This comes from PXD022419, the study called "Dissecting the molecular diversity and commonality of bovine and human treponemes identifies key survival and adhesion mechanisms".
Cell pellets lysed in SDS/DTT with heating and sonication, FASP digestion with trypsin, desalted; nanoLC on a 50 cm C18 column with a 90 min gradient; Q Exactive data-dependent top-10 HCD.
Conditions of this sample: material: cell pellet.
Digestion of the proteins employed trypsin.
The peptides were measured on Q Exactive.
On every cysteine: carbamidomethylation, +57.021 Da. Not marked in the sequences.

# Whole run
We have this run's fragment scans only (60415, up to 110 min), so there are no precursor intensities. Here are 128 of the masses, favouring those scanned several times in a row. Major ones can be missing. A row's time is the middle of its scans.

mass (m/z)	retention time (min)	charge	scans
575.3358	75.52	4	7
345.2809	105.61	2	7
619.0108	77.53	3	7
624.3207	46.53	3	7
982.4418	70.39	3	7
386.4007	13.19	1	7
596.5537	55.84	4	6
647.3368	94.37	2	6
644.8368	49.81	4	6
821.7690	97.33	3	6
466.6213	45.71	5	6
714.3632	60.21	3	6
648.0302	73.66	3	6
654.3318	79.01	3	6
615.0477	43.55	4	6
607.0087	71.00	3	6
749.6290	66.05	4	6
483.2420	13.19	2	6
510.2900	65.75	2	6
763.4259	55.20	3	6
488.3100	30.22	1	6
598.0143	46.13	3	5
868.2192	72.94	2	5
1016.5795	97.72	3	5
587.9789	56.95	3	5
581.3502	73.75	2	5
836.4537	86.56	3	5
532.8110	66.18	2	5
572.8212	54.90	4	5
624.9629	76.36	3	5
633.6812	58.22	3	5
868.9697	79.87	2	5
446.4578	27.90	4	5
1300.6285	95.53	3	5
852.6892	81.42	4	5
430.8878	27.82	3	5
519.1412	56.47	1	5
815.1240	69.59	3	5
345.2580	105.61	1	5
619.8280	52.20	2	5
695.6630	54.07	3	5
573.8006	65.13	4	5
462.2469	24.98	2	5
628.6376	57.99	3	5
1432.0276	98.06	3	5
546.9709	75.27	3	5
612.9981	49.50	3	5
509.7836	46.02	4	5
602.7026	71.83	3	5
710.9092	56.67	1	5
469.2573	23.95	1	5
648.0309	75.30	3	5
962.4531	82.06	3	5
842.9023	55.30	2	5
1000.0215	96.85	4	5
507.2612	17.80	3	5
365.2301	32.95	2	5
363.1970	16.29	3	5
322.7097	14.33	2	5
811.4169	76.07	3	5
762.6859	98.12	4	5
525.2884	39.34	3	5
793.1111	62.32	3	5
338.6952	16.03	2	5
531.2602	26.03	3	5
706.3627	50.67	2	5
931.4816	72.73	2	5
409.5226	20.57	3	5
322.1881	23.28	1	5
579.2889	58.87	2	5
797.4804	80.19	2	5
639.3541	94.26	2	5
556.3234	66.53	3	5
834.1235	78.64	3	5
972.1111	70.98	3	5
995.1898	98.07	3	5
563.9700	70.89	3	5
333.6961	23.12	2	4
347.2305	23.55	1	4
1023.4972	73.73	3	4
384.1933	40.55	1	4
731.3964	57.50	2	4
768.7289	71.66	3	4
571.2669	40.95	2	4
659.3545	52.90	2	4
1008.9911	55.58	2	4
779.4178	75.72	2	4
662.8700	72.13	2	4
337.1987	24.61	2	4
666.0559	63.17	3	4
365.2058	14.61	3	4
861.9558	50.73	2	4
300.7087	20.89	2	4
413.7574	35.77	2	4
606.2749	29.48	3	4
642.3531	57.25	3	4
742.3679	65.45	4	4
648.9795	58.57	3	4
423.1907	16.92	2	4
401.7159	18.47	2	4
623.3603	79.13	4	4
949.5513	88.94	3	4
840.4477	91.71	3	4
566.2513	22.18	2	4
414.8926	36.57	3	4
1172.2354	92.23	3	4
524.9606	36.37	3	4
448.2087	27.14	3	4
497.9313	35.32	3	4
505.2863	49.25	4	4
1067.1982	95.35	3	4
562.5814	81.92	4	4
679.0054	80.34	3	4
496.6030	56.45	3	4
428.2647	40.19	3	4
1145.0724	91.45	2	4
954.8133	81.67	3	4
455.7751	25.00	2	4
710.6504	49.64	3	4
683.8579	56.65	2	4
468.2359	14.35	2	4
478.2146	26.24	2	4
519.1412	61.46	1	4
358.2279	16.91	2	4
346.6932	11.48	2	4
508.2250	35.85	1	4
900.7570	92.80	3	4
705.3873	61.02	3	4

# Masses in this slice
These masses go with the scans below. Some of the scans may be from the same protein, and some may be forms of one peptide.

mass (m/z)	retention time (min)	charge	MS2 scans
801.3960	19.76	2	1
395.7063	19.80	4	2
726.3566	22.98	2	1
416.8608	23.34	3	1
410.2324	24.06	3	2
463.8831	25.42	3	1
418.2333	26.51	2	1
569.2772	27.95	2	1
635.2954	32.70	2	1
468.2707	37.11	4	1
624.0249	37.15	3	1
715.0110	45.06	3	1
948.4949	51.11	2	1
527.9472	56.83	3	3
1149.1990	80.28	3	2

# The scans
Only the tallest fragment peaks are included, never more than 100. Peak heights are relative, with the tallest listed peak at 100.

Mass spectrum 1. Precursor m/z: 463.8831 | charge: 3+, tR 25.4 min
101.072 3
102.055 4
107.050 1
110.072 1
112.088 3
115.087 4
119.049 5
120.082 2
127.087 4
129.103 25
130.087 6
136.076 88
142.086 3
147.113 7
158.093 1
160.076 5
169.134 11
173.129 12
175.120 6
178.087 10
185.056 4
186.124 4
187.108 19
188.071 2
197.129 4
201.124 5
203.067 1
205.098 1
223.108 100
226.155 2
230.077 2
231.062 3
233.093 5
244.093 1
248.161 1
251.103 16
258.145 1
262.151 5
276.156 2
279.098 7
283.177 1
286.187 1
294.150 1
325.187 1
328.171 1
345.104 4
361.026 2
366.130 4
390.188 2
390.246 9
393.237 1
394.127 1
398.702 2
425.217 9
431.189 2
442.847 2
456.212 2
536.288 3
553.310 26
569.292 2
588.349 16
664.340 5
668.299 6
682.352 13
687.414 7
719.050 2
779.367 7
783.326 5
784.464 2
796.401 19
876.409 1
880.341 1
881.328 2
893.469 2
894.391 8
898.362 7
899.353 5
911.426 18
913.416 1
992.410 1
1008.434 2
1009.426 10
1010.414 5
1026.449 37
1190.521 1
Annotation:
  147.11 y1
  390.25 y3
  553.31 y4
  682.35 y5
  796.40 y6
  398.70 y6++
  911.43 y7
  456.21 y7++
  1026.45 y8
  201.12 b2
  129.10 y1-H2O
  130.09 y1-NH3
  286.19 y2-NH3
  536.29 y4-NH3
  664.34 y5-H2O
  779.37 y6-NH3
  390.19 y6-NH3++
  894.39 y7-NH3
  1008.43 y8-H2O
  1009.43 y8-NH3
  173.13 a2
  203.07 int(DD-CO)
  223.11 int(SY-CO)
  230.08 int(DN)
  231.06 int(DD)
  233.09 int(SY-H2O)
  244.09 int(NE)
  251.10 int(SY)
  279.10 int(YD)
  345.10 int(DDN)
  366.13 int(SYD)
  394.13 int(YDD)
  102.06 immonium E
  112.09 immonium R-NH3
  136.08 immonium Y
Peptide call: ISYDDNEYSRK
Posterior probability: 99%

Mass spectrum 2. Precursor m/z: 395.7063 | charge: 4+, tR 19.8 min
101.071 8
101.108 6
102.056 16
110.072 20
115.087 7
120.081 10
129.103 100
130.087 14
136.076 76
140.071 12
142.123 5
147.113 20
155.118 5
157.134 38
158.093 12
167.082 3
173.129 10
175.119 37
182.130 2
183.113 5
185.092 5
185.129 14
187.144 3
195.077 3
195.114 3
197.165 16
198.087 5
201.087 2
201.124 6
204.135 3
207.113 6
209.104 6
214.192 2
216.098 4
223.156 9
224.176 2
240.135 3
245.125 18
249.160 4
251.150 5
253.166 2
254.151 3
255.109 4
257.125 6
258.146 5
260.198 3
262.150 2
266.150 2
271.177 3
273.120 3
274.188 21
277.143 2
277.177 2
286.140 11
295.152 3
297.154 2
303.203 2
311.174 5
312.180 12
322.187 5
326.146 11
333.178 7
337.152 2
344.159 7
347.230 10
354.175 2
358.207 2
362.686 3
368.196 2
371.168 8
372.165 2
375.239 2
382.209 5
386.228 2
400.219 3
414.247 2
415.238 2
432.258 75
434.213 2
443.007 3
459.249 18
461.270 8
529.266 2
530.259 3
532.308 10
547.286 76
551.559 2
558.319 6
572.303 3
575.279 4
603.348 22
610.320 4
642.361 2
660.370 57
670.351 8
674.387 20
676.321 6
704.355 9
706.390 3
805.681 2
Annotation:
  147.11 y1
  333.18 y3
  461.27 y4
  704.36 y6
  434.21 y7++
  271.18 b3
  400.22 b4
  529.27 b5
  129.10 y1-H2O
  130.09 y1-NH3
  258.15 y2-H2O
  572.30 y5-H2O
  182.13 b2-H2O
  183.11 b2-NH3
  253.17 b3-H2O
  254.15 b3-NH3
  382.21 b4-H2O
  101.11 a1
  102.06 immonium E
  136.08 immonium Y
Peptide call: KAAEEALYNEKGEK
Posterior probability: 99%

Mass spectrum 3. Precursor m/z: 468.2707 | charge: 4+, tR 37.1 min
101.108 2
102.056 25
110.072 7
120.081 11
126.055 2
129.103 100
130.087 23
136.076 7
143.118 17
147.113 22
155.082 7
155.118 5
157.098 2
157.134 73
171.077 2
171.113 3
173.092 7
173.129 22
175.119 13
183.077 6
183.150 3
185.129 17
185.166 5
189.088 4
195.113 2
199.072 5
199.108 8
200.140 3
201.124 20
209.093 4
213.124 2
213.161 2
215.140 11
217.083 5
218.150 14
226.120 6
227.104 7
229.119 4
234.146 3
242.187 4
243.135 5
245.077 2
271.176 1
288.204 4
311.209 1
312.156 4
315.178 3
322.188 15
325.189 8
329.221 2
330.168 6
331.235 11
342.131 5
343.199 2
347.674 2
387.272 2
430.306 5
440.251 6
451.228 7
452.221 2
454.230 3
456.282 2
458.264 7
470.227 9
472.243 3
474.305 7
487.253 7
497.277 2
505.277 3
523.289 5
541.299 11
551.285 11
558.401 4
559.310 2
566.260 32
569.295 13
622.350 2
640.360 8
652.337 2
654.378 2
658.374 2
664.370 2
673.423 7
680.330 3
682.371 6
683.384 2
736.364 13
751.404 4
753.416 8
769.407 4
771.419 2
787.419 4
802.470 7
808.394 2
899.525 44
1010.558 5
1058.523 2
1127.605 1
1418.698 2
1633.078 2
Annotation:
  147.11 y1
  218.15 y2
  331.24 y3
  430.31 y4
  558.40 y5
  673.42 y6
  802.47 y7
  899.53 y8
  185.13 b2
  129.10 y1-H2O
  130.09 y1-NH3
  200.14 y2-H2O
  201.12 y2-NH3
  1010.56 y9-H2O
  157.13 a2
  311.21 int(SLK-H2O)
  312.16 int(LES-H2O)
  329.22 int(SLK)
  330.17 int(LES)
  342.13 int(PED)
  343.20 int(DKV)
  456.28 int(DKVI)
  458.26 int(ESLK)
  470.23 int(PEDK)
  472.24 int(EDKV)
  569.30 int(PEDKV)
  101.11 immonium K
  102.06 immonium E
Peptide call: ALESLKTVEPEDKVIAK
Posterior probability: 99%

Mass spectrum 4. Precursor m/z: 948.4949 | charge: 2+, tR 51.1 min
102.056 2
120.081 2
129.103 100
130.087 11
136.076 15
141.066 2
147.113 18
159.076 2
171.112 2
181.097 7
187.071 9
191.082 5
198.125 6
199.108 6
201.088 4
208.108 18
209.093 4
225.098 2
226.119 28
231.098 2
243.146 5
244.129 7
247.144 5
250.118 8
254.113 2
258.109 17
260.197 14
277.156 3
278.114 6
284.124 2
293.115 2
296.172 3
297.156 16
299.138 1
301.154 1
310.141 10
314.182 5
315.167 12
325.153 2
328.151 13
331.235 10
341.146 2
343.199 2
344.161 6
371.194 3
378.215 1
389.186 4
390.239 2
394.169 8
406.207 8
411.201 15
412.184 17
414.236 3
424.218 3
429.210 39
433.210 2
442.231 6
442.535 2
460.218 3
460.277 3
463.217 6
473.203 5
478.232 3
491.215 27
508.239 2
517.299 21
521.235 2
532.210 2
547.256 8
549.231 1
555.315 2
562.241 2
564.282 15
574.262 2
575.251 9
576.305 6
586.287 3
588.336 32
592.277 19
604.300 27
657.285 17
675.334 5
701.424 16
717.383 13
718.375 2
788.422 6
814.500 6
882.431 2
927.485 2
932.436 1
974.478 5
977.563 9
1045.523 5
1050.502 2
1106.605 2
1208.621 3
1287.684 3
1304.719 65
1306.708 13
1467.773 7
Annotation:
  147.11 y1
  260.20 y2
  331.24 y3
  460.28 y4
  517.30 y5
  588.34 y6
  701.42 y7
  814.50 y8
  977.56 y9
  1106.61 y10
  1304.72 y12
  1467.77 y13
  187.07 b2
  315.17 b3
  429.21 b4
  592.28 b5
  460.22 b8++
  129.10 y1-H2O
  130.09 y1-NH3
  1287.68 y12-NH3
  297.16 b3-H2O
  411.20 b4-H2O
  412.18 b4-NH3
  574.26 b5-H2O
  575.25 b5-NH3
  159.08 a2
  564.28 a5
  171.11 int(PT-CO)
  181.10 int(PT-H2O)
  199.11 int(PT)
  201.09 int(EA)
  231.10 int(TE)
  243.15 int(KN)
  244.13 int(DK)
  250.12 int(NY-CO)
  258.11 int(AGE)
  277.16 int(YL)
  278.11 int(NY)
  293.12 int(EY)
  310.14 int(PTE-H2O)
  328.15 int(PTE)
  371.19 int(IAGE)
  390.24 int(YLI)
  406.21 int(KNY)
  491.22 int(YPTE)
  521.24 int(DKNY)
  604.30 int(PTEYL)
  717.38 int(PTEYLI)
  102.06 immonium E
  136.08 immonium Y
Peptide call: ADKNYPTEYLIAGEAIK
Posterior probability: 99%

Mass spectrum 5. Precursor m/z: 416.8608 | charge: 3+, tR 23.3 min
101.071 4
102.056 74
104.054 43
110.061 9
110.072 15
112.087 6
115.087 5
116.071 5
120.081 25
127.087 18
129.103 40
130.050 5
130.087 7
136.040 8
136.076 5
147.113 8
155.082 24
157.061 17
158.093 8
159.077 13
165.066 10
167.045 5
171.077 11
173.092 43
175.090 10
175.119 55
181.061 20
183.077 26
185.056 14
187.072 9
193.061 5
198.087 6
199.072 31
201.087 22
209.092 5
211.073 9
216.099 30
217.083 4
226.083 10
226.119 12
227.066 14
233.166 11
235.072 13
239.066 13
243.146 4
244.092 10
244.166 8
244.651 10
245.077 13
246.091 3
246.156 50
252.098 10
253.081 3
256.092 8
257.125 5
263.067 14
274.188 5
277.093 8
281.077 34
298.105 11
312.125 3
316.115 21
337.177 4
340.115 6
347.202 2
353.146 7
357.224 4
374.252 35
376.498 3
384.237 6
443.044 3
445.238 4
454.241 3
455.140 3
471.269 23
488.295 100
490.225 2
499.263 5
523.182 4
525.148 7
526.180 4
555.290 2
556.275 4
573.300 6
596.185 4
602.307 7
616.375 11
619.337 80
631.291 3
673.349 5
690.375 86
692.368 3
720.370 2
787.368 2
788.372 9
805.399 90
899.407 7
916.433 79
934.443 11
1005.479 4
Annotation:
  175.12 y1
  246.16 y2
  374.25 y3
  488.30 y4
  244.65 y4++
  619.34 y5
  690.38 y6
  805.40 y7
  934.44 y8
  1005.48 y9
  244.09 b2
  158.09 y1-NH3
  357.22 y3-NH3
  471.27 y4-NH3
  602.31 y5-NH3
  673.35 y6-NH3
  337.18 y6-NH3++
  788.37 y7-NH3
  916.43 y8-H2O
  226.08 b2-H2O
  227.07 b2-NH3
  298.11 b3-NH3
  216.10 a2
  159.08 int(DA-CO)
  173.09 int(EA-CO)
  183.08 int(EA-H2O)
  187.07 int(DA)
  201.09 int(EA)
  217.08 int(ED-CO)
  243.15 int(NK)
  245.08 int(ED)
  246.09 int(MN)
  316.12 int(AED)
  102.06 immonium E
  104.05 immonium M
  112.09 immonium R-NH3
Peptide call: NEAEDAMNKAR
Posterior probability: 99%

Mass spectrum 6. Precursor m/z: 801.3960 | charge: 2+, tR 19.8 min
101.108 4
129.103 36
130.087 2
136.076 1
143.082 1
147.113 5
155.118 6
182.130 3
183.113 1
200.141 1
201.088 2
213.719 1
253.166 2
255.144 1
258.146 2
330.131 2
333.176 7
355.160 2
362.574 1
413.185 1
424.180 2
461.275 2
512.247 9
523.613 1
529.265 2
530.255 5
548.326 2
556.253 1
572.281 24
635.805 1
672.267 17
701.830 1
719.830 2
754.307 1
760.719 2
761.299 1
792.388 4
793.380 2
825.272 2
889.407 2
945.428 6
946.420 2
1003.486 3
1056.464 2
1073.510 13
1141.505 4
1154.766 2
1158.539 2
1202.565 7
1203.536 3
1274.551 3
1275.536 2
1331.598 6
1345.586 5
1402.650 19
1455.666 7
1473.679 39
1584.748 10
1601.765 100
Against scan 2, this peptide measures about 21.98 Da heavier. Shared peaks include that scan's b5, y1, y3 and y4.
Annotation:
  147.11 y1
  333.18 y3
  461.28 y4
  889.41 y7
  1073.51 y9
  1202.57 y10
  1331.60 y11
  1402.65 y12
  701.83 y12++
  1473.68 y13
  200.14 b2
  529.27 b5
  1141.51 b10
  1455.67 b13
  129.10 y1-H2O
  130.09 y1-NH3
  258.15 y2-H2O
  182.13 b2-H2O
  183.11 b2-NH3
  253.17 b3-H2O
  719.83 b13-NH3++
  101.11 a1
  792.39 p-H2O++
  330.13 int(AEE)
  136.08 immonium Y
Peptide call: KAAEEALYNEKGEK with a sodium ion in place of a proton (+21.982 Da); the site is not settled
Posterior probability: 90%

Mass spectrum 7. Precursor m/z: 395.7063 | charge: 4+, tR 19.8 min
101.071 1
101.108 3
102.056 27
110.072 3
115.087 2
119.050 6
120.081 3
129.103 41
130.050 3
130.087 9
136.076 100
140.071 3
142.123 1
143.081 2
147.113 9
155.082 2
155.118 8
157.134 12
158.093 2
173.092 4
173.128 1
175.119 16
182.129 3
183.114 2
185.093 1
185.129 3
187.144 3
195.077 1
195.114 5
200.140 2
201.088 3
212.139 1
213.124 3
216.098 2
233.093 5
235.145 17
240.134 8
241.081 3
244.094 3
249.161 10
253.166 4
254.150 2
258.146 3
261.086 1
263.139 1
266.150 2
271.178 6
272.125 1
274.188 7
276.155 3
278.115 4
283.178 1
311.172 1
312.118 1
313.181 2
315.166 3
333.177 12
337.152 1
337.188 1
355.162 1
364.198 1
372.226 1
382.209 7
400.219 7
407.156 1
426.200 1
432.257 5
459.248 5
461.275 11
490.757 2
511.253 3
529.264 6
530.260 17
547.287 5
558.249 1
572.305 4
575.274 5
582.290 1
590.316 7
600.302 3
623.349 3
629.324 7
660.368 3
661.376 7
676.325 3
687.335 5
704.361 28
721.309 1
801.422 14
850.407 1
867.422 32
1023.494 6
Same precursor as scan 2 and at about the same time. Shared peaks include scan 2's b3, b4, b5, y1, y3, y4 and y6.
Annotation:
  147.11 y1
  276.16 y2
  333.18 y3
  461.28 y4
  590.32 y5
  704.36 y6
  867.42 y7
  490.76 y8++
  200.14 b2
  271.18 b3
  400.22 b4
  529.26 b5
  600.30 b6
  129.10 y1-H2O
  130.09 y1-NH3
  258.15 y2-H2O
  315.17 y3-H2O
  572.31 y5-H2O
  687.34 y6-NH3
  182.13 b2-H2O
  183.11 b2-NH3
  253.17 b3-H2O
  254.15 b3-NH3
  382.21 b4-H2O
  511.25 b5-H2O
  582.29 b6-H2O
  101.11 a1
  372.23 a4
  115.09 int(AA-CO)
  143.08 int(AA)
  157.13 int(AL-CO)
  173.09 int(AE-CO)
  185.13 int(AL)
  201.09 int(AE)
  216.10 int(NE-CO)
  244.09 int(NE)
  272.13 int(AAE)
  278.12 int(YN)
  407.16 int(YNE)
  102.06 immonium E
  136.08 immonium Y
Peptide call: KAAEEALYNEKGEK
Posterior probability: 99%

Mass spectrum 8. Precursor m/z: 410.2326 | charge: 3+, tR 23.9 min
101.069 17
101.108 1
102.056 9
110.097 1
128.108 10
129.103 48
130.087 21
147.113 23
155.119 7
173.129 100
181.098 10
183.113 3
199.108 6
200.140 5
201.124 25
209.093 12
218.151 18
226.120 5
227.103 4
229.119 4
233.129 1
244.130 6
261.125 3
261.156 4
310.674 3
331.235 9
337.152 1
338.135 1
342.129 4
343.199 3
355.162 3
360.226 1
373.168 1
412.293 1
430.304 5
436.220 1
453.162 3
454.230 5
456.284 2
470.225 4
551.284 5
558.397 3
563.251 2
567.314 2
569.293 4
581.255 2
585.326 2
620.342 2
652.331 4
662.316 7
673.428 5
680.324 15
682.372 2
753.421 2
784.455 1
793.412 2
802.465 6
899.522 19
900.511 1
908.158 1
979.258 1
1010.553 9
Against scan 3, the neutral mass is about 641.38 Da lighter. Shared peaks include scan 3's y1, y2, y3, y4, y5, y6, y7 and y8.
Annotation:
  147.11 y1
  218.15 y2
  331.24 y3
  430.30 y4
  558.40 y5
  673.43 y6
  802.47 y7
  899.52 y8
  201.12 b2
  129.10 y1-H2O
  130.09 y1-NH3
  200.14 y2-H2O
  412.29 y4-H2O
  784.46 y7-H2O
  1010.55 y9-H2O
  183.11 b2-H2O
  173.13 a2
  199.11 int(EP-CO)
  209.09 int(EP-H2O)
  227.10 int(EP)
  229.12 int(VE)
  244.13 int(DK)
  342.13 int(PED)
  343.20 int(DKV)
  456.28 int(DKVI)
  470.23 int(PEDK)
  569.29 int(PEDKV)
  101.11 immonium K
  102.06 immonium E
Peptide call: TVEPEDKVIAK
Posterior probability: 99%

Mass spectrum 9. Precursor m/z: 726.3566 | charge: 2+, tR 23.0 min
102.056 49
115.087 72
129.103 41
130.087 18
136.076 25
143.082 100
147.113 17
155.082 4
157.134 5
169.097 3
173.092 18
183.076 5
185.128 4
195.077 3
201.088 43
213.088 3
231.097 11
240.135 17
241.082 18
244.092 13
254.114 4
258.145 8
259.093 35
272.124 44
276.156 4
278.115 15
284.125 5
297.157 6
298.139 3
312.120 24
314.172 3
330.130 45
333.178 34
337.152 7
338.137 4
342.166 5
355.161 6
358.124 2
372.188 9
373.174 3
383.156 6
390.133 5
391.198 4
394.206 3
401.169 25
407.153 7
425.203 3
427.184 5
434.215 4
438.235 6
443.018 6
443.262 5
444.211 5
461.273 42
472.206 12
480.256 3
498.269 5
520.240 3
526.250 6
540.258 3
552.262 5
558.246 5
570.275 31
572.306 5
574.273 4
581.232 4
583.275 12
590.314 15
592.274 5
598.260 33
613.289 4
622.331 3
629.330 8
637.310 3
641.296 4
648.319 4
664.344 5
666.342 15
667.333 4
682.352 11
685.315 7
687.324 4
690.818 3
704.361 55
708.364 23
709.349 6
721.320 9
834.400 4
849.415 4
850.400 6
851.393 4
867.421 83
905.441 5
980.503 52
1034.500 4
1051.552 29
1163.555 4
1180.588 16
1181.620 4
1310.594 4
Against scan 2, this peptide measures about 128.10 Da lighter. The peaks in common include scan 2's y1, y3, y4, y6 and y7++. Shifted by that mass: scan 2's b3 to 143.08 (b2 here), b4 to 272.12 (b3 here), b5 to 401.17 (b4 here).
Annotation:
  147.11 y1
  276.16 y2
  333.18 y3
  461.27 y4
  590.31 y5
  704.36 y6
  867.42 y7
  434.22 y7++
  980.50 y8
  1051.55 y9
  1180.59 y10
  143.08 b2
  272.12 b3
  401.17 b4
  472.21 b5
  129.10 y1-H2O
  130.09 y1-NH3
  258.15 y2-H2O
  443.26 y4-H2O
  572.31 y5-H2O
  849.42 y7-H2O
  850.40 y7-NH3
  1163.56 y10-NH3
  254.11 b3-H2O
  383.16 b4-H2O
  115.09 a2
  373.17 a4
  444.21 a5
  157.13 int(AL-CO)
  173.09 int(AE-CO)
  183.08 int(AE-H2O)
  185.13 int(AL)
  201.09 int(AE)
  231.10 int(EE-CO)
  241.08 int(EE-H2O)
  244.09 int(NE)
  259.09 int(EE)
  278.12 int(YN)
  312.12 int(AEE-H2O)
  314.17 int(EAL)
  330.13 int(AEE)
  372.19 int(NEK)
  391.20 int(LYN)
  520.24 int(LYNE)
  102.06 immonium E
  136.08 immonium Y
Peptide call: AAEEALYNEKGEK
Posterior probability: 99%

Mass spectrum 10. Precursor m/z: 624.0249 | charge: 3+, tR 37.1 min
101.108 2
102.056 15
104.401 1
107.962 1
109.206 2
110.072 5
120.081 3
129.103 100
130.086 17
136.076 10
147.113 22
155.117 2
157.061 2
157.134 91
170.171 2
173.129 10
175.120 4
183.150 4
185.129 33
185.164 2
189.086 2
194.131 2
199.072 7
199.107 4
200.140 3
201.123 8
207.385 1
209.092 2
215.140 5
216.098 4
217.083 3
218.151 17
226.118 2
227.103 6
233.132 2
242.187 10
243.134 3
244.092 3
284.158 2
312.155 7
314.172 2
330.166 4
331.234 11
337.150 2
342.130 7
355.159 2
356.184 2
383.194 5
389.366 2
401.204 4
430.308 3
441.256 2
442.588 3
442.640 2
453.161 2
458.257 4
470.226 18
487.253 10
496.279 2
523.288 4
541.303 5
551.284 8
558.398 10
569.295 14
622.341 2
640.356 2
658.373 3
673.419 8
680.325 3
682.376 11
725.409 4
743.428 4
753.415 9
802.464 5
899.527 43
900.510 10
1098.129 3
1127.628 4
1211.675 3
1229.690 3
The same neutral mass as scan 3, in a different charge state and at about the same time. Recurring here: that scan's y1, y2, y3, y4, y5, y6, y7 and y8.
Annotation:
  147.11 y1
  218.15 y2
  331.23 y3
  430.31 y4
  558.40 y5
  673.42 y6
  802.46 y7
  899.53 y8
  1127.63 y10
  185.13 b2
  314.17 b3
  401.20 b4
  743.43 b7
  129.10 y1-H2O
  130.09 y1-NH3
  200.14 y2-H2O
  201.12 y2-NH3
  441.26 y8-H2O++
  1211.68 y11-NH3
  383.19 b4-H2O
  496.28 b5-H2O
  725.41 b7-H2O
  157.13 a2
  189.09 int(ES-CO)
  199.07 int(ES-H2O)
  199.11 int(EP-CO)
  209.09 int(EP-H2O)
  215.14 int(LE-CO)
  217.08 int(ES)
  227.10 int(EP)
  242.19 int(LK)
  243.13 int(LE)
  312.16 int(LES-H2O)
  330.17 int(LES)
  342.13 int(PED)
  470.23 int(PEDK)
  569.30 int(PEDKV)
  682.38 int(PEDKVI)
  101.11 immonium K
  102.06 immonium E
Peptide call: ALESLKTVEPEDKVIAK
Posterior probability: 99%

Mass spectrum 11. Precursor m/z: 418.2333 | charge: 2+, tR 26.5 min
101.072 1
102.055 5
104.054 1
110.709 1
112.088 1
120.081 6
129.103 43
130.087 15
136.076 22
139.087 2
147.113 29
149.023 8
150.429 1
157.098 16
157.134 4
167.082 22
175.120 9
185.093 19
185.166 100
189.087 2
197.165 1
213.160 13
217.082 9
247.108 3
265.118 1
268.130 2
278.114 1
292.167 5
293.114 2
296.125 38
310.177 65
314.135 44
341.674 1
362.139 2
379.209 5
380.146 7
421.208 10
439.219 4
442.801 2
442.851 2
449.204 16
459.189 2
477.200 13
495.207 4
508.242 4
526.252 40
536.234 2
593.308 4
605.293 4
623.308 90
Annotation:
  147.11 y1
  310.18 y2
  439.22 y3
  526.25 y4
  623.31 y5
  213.16 b2
  129.10 y1-H2O
  130.09 y1-NH3
  292.17 y2-H2O
  421.21 y3-H2O
  508.24 y4-H2O
  605.29 y5-H2O
  185.17 a2
  157.10 int(PS-CO)
  167.08 int(PS-H2O)
  185.09 int(PS)
  189.09 int(SE-CO)
  217.08 int(SE)
  265.12 int(EY-CO)
  293.11 int(EY)
  296.13 int(PSE-H2O)
  314.14 int(PSE)
  380.15 int(SEY)
  477.20 int(PSEY)
  102.06 immonium E
  136.08 immonium Y
Peptide call: VLPSEYK
Posterior probability: 99%

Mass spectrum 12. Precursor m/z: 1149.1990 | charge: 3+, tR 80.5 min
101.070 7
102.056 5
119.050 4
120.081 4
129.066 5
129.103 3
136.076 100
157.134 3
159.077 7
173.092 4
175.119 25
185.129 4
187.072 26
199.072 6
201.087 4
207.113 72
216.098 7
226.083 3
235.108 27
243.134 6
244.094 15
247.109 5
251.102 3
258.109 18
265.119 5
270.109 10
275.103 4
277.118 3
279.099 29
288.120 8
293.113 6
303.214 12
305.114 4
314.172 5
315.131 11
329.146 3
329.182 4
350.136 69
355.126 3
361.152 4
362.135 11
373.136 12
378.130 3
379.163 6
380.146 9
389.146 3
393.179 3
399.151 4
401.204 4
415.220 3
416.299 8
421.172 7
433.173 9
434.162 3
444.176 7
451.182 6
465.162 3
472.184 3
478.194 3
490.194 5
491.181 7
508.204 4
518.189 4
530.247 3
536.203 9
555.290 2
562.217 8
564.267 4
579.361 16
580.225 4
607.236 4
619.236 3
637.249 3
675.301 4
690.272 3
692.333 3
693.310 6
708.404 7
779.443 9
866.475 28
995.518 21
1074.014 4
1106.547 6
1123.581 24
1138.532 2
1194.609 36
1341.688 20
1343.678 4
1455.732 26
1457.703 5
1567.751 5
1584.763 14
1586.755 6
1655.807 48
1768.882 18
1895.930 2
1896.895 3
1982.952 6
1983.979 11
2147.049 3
Annotation:
  175.12 y1
  303.21 y2
  416.30 y3
  579.36 y4
  708.40 y5
  779.44 y6
  866.48 y7
  995.52 y8
  1123.58 y9
  1194.61 y10
  1341.69 y11
  1455.73 y12
  1584.76 y13
  1655.81 y14
  1768.88 y15
  1983.98 y17
  2147.05 y18
  235.11 b2
  350.14 b3
  421.17 b4
  478.19 b5
  607.24 b6
  1106.55 y9-NH3
  1567.75 y13-NH3
  207.11 a2
  393.18 a4
  129.07 int(AG)
  157.13 int(AI-CO)
  159.08 int(SA)
  173.09 int(TA)
  185.13 int(AI)
  187.07 int(DA)
  201.09 int(AE)
  216.10 int(SQ)
  226.08 int(EN-H2O)
  243.13 int(IE)
  244.09 int(EN)
  251.10 int(YS)
  258.11 int(QE)
  265.12 int(EY-CO)
  270.11 int(DTA-H2O)
  275.10 int(EY-H2O)
  279.10 int(YD)
  288.12 int(DTA)
  293.11 int(EY)
  314.17 int(AIE)
  315.13 int(AEN)
  329.15 int(AQE)
  329.18 int(SQL)
  361.15 int(YSQ-H2O)
  362.14 int(YDT-H2O)
  373.14 int(DAGE)
  379.16 int(YSQ)
  380.15 int(YDT)
  401.20 int(DTAI)
  415.22 int(TAIE)
  451.18 int(YDTA)
  465.16 int(GEYD)
  508.20 int(EYSQ)
  101.07 immonium Q
  102.06 immonium E
  120.08 immonium F
  136.08 immonium Y
Peptide call: AYDAGEYDTAIEYSQLAENFAQESAEYIKR
Posterior probability: 99%

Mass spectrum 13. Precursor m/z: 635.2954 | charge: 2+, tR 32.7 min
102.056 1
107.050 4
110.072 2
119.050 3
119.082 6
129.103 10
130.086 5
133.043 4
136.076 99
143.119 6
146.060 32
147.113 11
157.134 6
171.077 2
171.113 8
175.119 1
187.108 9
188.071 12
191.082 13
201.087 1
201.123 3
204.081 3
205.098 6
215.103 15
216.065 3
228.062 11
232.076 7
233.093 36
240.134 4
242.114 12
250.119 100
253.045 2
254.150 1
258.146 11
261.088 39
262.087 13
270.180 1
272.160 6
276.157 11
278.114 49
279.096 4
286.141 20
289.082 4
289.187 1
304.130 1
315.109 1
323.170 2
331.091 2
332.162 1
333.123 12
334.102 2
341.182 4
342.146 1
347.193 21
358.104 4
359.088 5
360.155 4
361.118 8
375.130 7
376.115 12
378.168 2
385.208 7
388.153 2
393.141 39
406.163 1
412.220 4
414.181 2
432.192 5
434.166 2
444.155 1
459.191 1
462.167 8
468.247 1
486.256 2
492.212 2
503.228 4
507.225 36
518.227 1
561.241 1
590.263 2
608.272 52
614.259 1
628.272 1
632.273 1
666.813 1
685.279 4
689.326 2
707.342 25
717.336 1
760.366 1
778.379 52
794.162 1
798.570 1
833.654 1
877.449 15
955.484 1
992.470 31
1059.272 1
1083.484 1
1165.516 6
Annotation:
  147.11 y1
  276.16 y2
  347.19 y3
  507.23 y4
  608.27 y5
  707.34 y6
  778.38 y7
  877.45 y8
  992.47 y9
  278.11 b2
  393.14 b3
  492.21 b4
  129.10 y1-H2O
  130.09 y1-NH3
  258.15 y2-H2O
  590.26 y5-H2O
  689.33 y6-H2O
  760.37 y7-H2O
  261.09 b2-NH3
  375.13 b3-H2O
  376.12 b3-NH3
  250.12 a2
  143.12 int(VA-CO)
  171.11 int(VA)
  187.11 int(DV-CO)
  201.09 int(AE)
  201.12 int(VT)
  204.08 int(CA-CO)
  215.10 int(DV)
  232.08 int(CA)
  254.15 int(AVT-H2O)
  262.09 int(TC)
  270.18 int(VAV)
  272.16 int(AVT)
  279.10 int(YD)
  286.14 int(DVA)
  333.12 int(TCA)
  361.12 int(CAE)
  378.17 int(YDV)
  385.21 int(DVAV)
  432.19 int(AVTC)
  462.17 int(TCAE)
  102.06 immonium E
  133.04 immonium C(cam)
  136.08 immonium Y
Peptide call: NYDVAVTCAEK
Posterior probability: 99%

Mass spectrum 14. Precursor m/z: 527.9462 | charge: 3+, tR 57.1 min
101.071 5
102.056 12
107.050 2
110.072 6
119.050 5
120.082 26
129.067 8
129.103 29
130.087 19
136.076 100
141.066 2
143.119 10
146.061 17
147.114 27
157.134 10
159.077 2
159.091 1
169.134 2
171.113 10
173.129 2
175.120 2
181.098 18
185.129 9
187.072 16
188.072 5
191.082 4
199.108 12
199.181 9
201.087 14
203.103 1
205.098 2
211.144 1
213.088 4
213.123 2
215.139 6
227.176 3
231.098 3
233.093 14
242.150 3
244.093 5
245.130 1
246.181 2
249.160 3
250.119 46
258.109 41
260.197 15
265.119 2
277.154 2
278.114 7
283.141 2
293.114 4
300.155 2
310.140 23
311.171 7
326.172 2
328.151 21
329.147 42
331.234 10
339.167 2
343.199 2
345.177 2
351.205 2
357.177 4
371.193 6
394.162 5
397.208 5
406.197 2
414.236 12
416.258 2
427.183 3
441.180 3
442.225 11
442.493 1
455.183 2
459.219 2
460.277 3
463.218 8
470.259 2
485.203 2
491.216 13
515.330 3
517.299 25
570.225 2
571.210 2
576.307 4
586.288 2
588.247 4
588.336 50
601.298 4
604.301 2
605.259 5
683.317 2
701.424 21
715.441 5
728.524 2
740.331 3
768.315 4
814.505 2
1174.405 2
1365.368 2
Against scan 4, the neutral mass is about 314.16 Da lighter. Recurring here: scan 4's y1, y2, y3, y4, y5, y6, y7 and y8. Shifted by that mass: that scan's b5 to 278.11 (b2 here).
Annotation:
  147.11 y1
  260.20 y2
  331.23 y3
  460.28 y4
  517.30 y5
  588.34 y6
  701.42 y7
  814.51 y8
  278.11 b2
  605.26 b5
  768.32 b6
  129.10 y1-H2O
  130.09 y1-NH3
  250.12 a2
  740.33 a6
  242.15 int(IAG)
  258.11 int(AGE)
  310.14 int(PTE-H2O)
  328.15 int(PTE)
  329.15 int(AGEA)
  371.19 int(IAGE)
  394.16 int(TEY)
  406.20 int(EYL)
  491.22 int(YPTE)
  604.30 int(PTEYL)
  102.06 immonium E
  136.08 immonium Y
Peptide call: NYPTEYLIAGEAIK
Posterior probability: 99%

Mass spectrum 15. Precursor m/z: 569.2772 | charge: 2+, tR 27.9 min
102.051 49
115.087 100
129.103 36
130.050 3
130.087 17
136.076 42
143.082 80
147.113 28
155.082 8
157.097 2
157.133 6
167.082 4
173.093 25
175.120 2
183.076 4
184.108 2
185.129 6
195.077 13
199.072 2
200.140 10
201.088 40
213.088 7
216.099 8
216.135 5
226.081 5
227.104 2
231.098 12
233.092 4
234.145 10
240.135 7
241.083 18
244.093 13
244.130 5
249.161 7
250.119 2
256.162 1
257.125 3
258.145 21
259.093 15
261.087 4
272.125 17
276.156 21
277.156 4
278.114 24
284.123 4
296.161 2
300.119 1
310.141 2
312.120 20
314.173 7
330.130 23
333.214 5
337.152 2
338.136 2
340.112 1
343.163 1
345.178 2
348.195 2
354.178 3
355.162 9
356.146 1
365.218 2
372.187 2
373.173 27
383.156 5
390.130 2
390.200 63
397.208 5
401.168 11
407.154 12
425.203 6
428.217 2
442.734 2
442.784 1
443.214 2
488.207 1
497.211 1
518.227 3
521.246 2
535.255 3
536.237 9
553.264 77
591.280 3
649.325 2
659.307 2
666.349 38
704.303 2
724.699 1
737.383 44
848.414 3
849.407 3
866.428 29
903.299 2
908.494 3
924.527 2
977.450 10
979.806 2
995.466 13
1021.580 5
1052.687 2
Compared with scan 9, this peptide measures about 314.16 Da lighter. The peaks in common include scan 9's b2, b3, b4, y1 and y2. Moved by the same mass: scan 9's y6 to 390.20 (y3 here), y7 to 553.26 (y4 here), y8 to 666.35 (y5 here), y9 to 737.38 (y6 here), y10 to 866.43 (y7 here).
Annotation:
  147.11 y1
  276.16 y2
  390.20 y3
  553.26 y4
  666.35 y5
  737.38 y6
  866.43 y7
  995.47 y8
  143.08 b2
  272.13 b3
  401.17 b4
  129.10 y1-H2O
  130.09 y1-NH3
  258.15 y2-H2O
  372.19 y3-H2O
  373.17 y3-NH3
  535.26 y4-H2O
  536.24 y4-NH3
  649.33 y5-NH3
  848.41 y7-H2O
  849.41 y7-NH3
  425.20 y7-NH3++
  383.16 b4-H2O
  115.09 a2
  244.13 a3
  157.13 int(AL-CO)
  173.09 int(AE-CO)
  183.08 int(AE-H2O)
  185.13 int(AL)
  201.09 int(AE)
  216.10 int(NE-CO)
  226.08 int(NE-H2O)
  231.10 int(EE-CO)
  241.08 int(EE-H2O)
  244.09 int(NE)
  249.16 int(LY-CO)
  250.12 int(YN-CO)
  259.09 int(EE)
  277.16 int(LY)
  278.11 int(YN)
  296.16 int(EAL-H2O)
  312.12 int(AEE-H2O)
  314.17 int(EAL)
  330.13 int(AEE)
  348.20 int(ALY)
  443.21 int(EEAL)
  136.08 immonium Y
Peptide call: AAEEALYNEK
Posterior probability: 99%

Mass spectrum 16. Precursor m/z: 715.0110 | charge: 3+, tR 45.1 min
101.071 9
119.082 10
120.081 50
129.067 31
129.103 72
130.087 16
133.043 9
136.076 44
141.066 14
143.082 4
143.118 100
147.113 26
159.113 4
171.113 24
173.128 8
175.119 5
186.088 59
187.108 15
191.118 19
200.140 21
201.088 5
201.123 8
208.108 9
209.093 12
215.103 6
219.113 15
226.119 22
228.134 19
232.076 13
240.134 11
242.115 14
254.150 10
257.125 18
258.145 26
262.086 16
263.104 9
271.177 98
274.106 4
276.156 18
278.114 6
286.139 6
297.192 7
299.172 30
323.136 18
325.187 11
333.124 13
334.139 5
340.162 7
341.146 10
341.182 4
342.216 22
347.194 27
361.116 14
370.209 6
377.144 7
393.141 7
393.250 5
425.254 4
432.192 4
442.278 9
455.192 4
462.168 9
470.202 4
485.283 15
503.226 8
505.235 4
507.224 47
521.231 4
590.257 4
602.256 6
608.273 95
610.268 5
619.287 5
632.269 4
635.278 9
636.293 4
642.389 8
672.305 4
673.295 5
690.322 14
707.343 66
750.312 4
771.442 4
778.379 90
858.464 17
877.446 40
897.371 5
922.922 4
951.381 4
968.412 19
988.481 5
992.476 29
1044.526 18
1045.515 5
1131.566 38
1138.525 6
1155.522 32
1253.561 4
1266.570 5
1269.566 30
Against scan 13, this peptide measures about 873.43 Da heavier. The peaks in common include scan 13's y2, y3, y4, y5, y6, y7, y8 and y9. Moved by the same mass: scan 13's b3 to 1266.57 (b12 here).
Annotation:
  147.11 y1
  276.16 y2
  347.19 y3
  507.22 y4
  608.27 y5
  707.34 y6
  778.38 y7
  877.45 y8
  992.48 y9
  1155.52 y10
  1269.57 y11
  922.92 y16++
  129.07 b2
  186.09 b3
  299.17 b4
  370.21 b5
  988.48 b10
  1266.57 b12
  129.10 y1-H2O
  130.09 y1-NH3
  258.15 y2-H2O
  590.26 y5-H2O
  690.32 y6-NH3
  1138.53 y10-NH3
  101.07 a2
  271.18 a4
  342.22 a5
  143.12 int(GI-CO)
  171.11 int(GI)
  173.13 int(VT-CO)
  187.11 int(DV-CO)
  191.12 int(AF-CO)
  201.09 int(AE)
  201.12 int(VT)
  215.10 int(DV)
  219.11 int(AF)
  228.13 int(GGI)
  232.08 int(CA)
  262.09 int(TC)
  263.10 int(FD)
  278.11 int(NY)
  286.14 int(DVA)
  333.12 int(TCA)
  334.14 int(AFD)
  361.12 int(CAE)
  377.14 int(FDN)
  393.14 int(NYD)
  432.19 int(AVTC)
  462.17 int(TCAE)
  120.08 immonium F
  133.04 immonium C(cam)
  136.08 immonium Y
Peptide call: AGGIAFDNKNYDVAVTCAEK
Posterior probability: 99%

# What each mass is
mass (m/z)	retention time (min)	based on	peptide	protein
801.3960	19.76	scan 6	KAAEEALYNEKGEK with a sodium ion in place of a proton (+21.982 Da) (unlocalised)	tmpB
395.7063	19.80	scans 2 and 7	KAAEEALYNEKGEK	tmpB
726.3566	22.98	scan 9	AAEEALYNEKGEK	tmpB
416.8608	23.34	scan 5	NEAEDAMNKAR	tmpB
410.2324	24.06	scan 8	TVEPEDKVIAK	tmpB
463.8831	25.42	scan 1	ISYDDNEYSRK	tmpB
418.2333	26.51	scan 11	VLPSEYK	tmpB
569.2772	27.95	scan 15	AAEEALYNEK	tmpB
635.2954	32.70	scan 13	NYDVAVTCAEK	tmpB
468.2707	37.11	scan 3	ALESLKTVEPEDKVIAK	tmpB
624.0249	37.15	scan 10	ALESLKTVEPEDKVIAK	tmpB
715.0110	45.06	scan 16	AGGIAFDNKNYDVAVTCAEK	tmpB
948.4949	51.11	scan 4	ADKNYPTEYLIAGEAIK	tmpB
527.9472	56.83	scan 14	NYPTEYLIAGEAIK	tmpB
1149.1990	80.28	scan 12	AYDAGEYDTAIEYSQLAENFAQESAEYIKR	tmpB

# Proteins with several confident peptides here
- Scans 1, 2, 3, 4, 5, 6, 7, 8, 9, 10, 11, 12, 13, 14, 15 and 16: 13 peptides of Treponemal membrane protein B (tmpB, P29720, Treponema phagedenis). These scans cover residues 22-32, 43-72, 77-87, 98-151 and 285-305 of its 384 residues.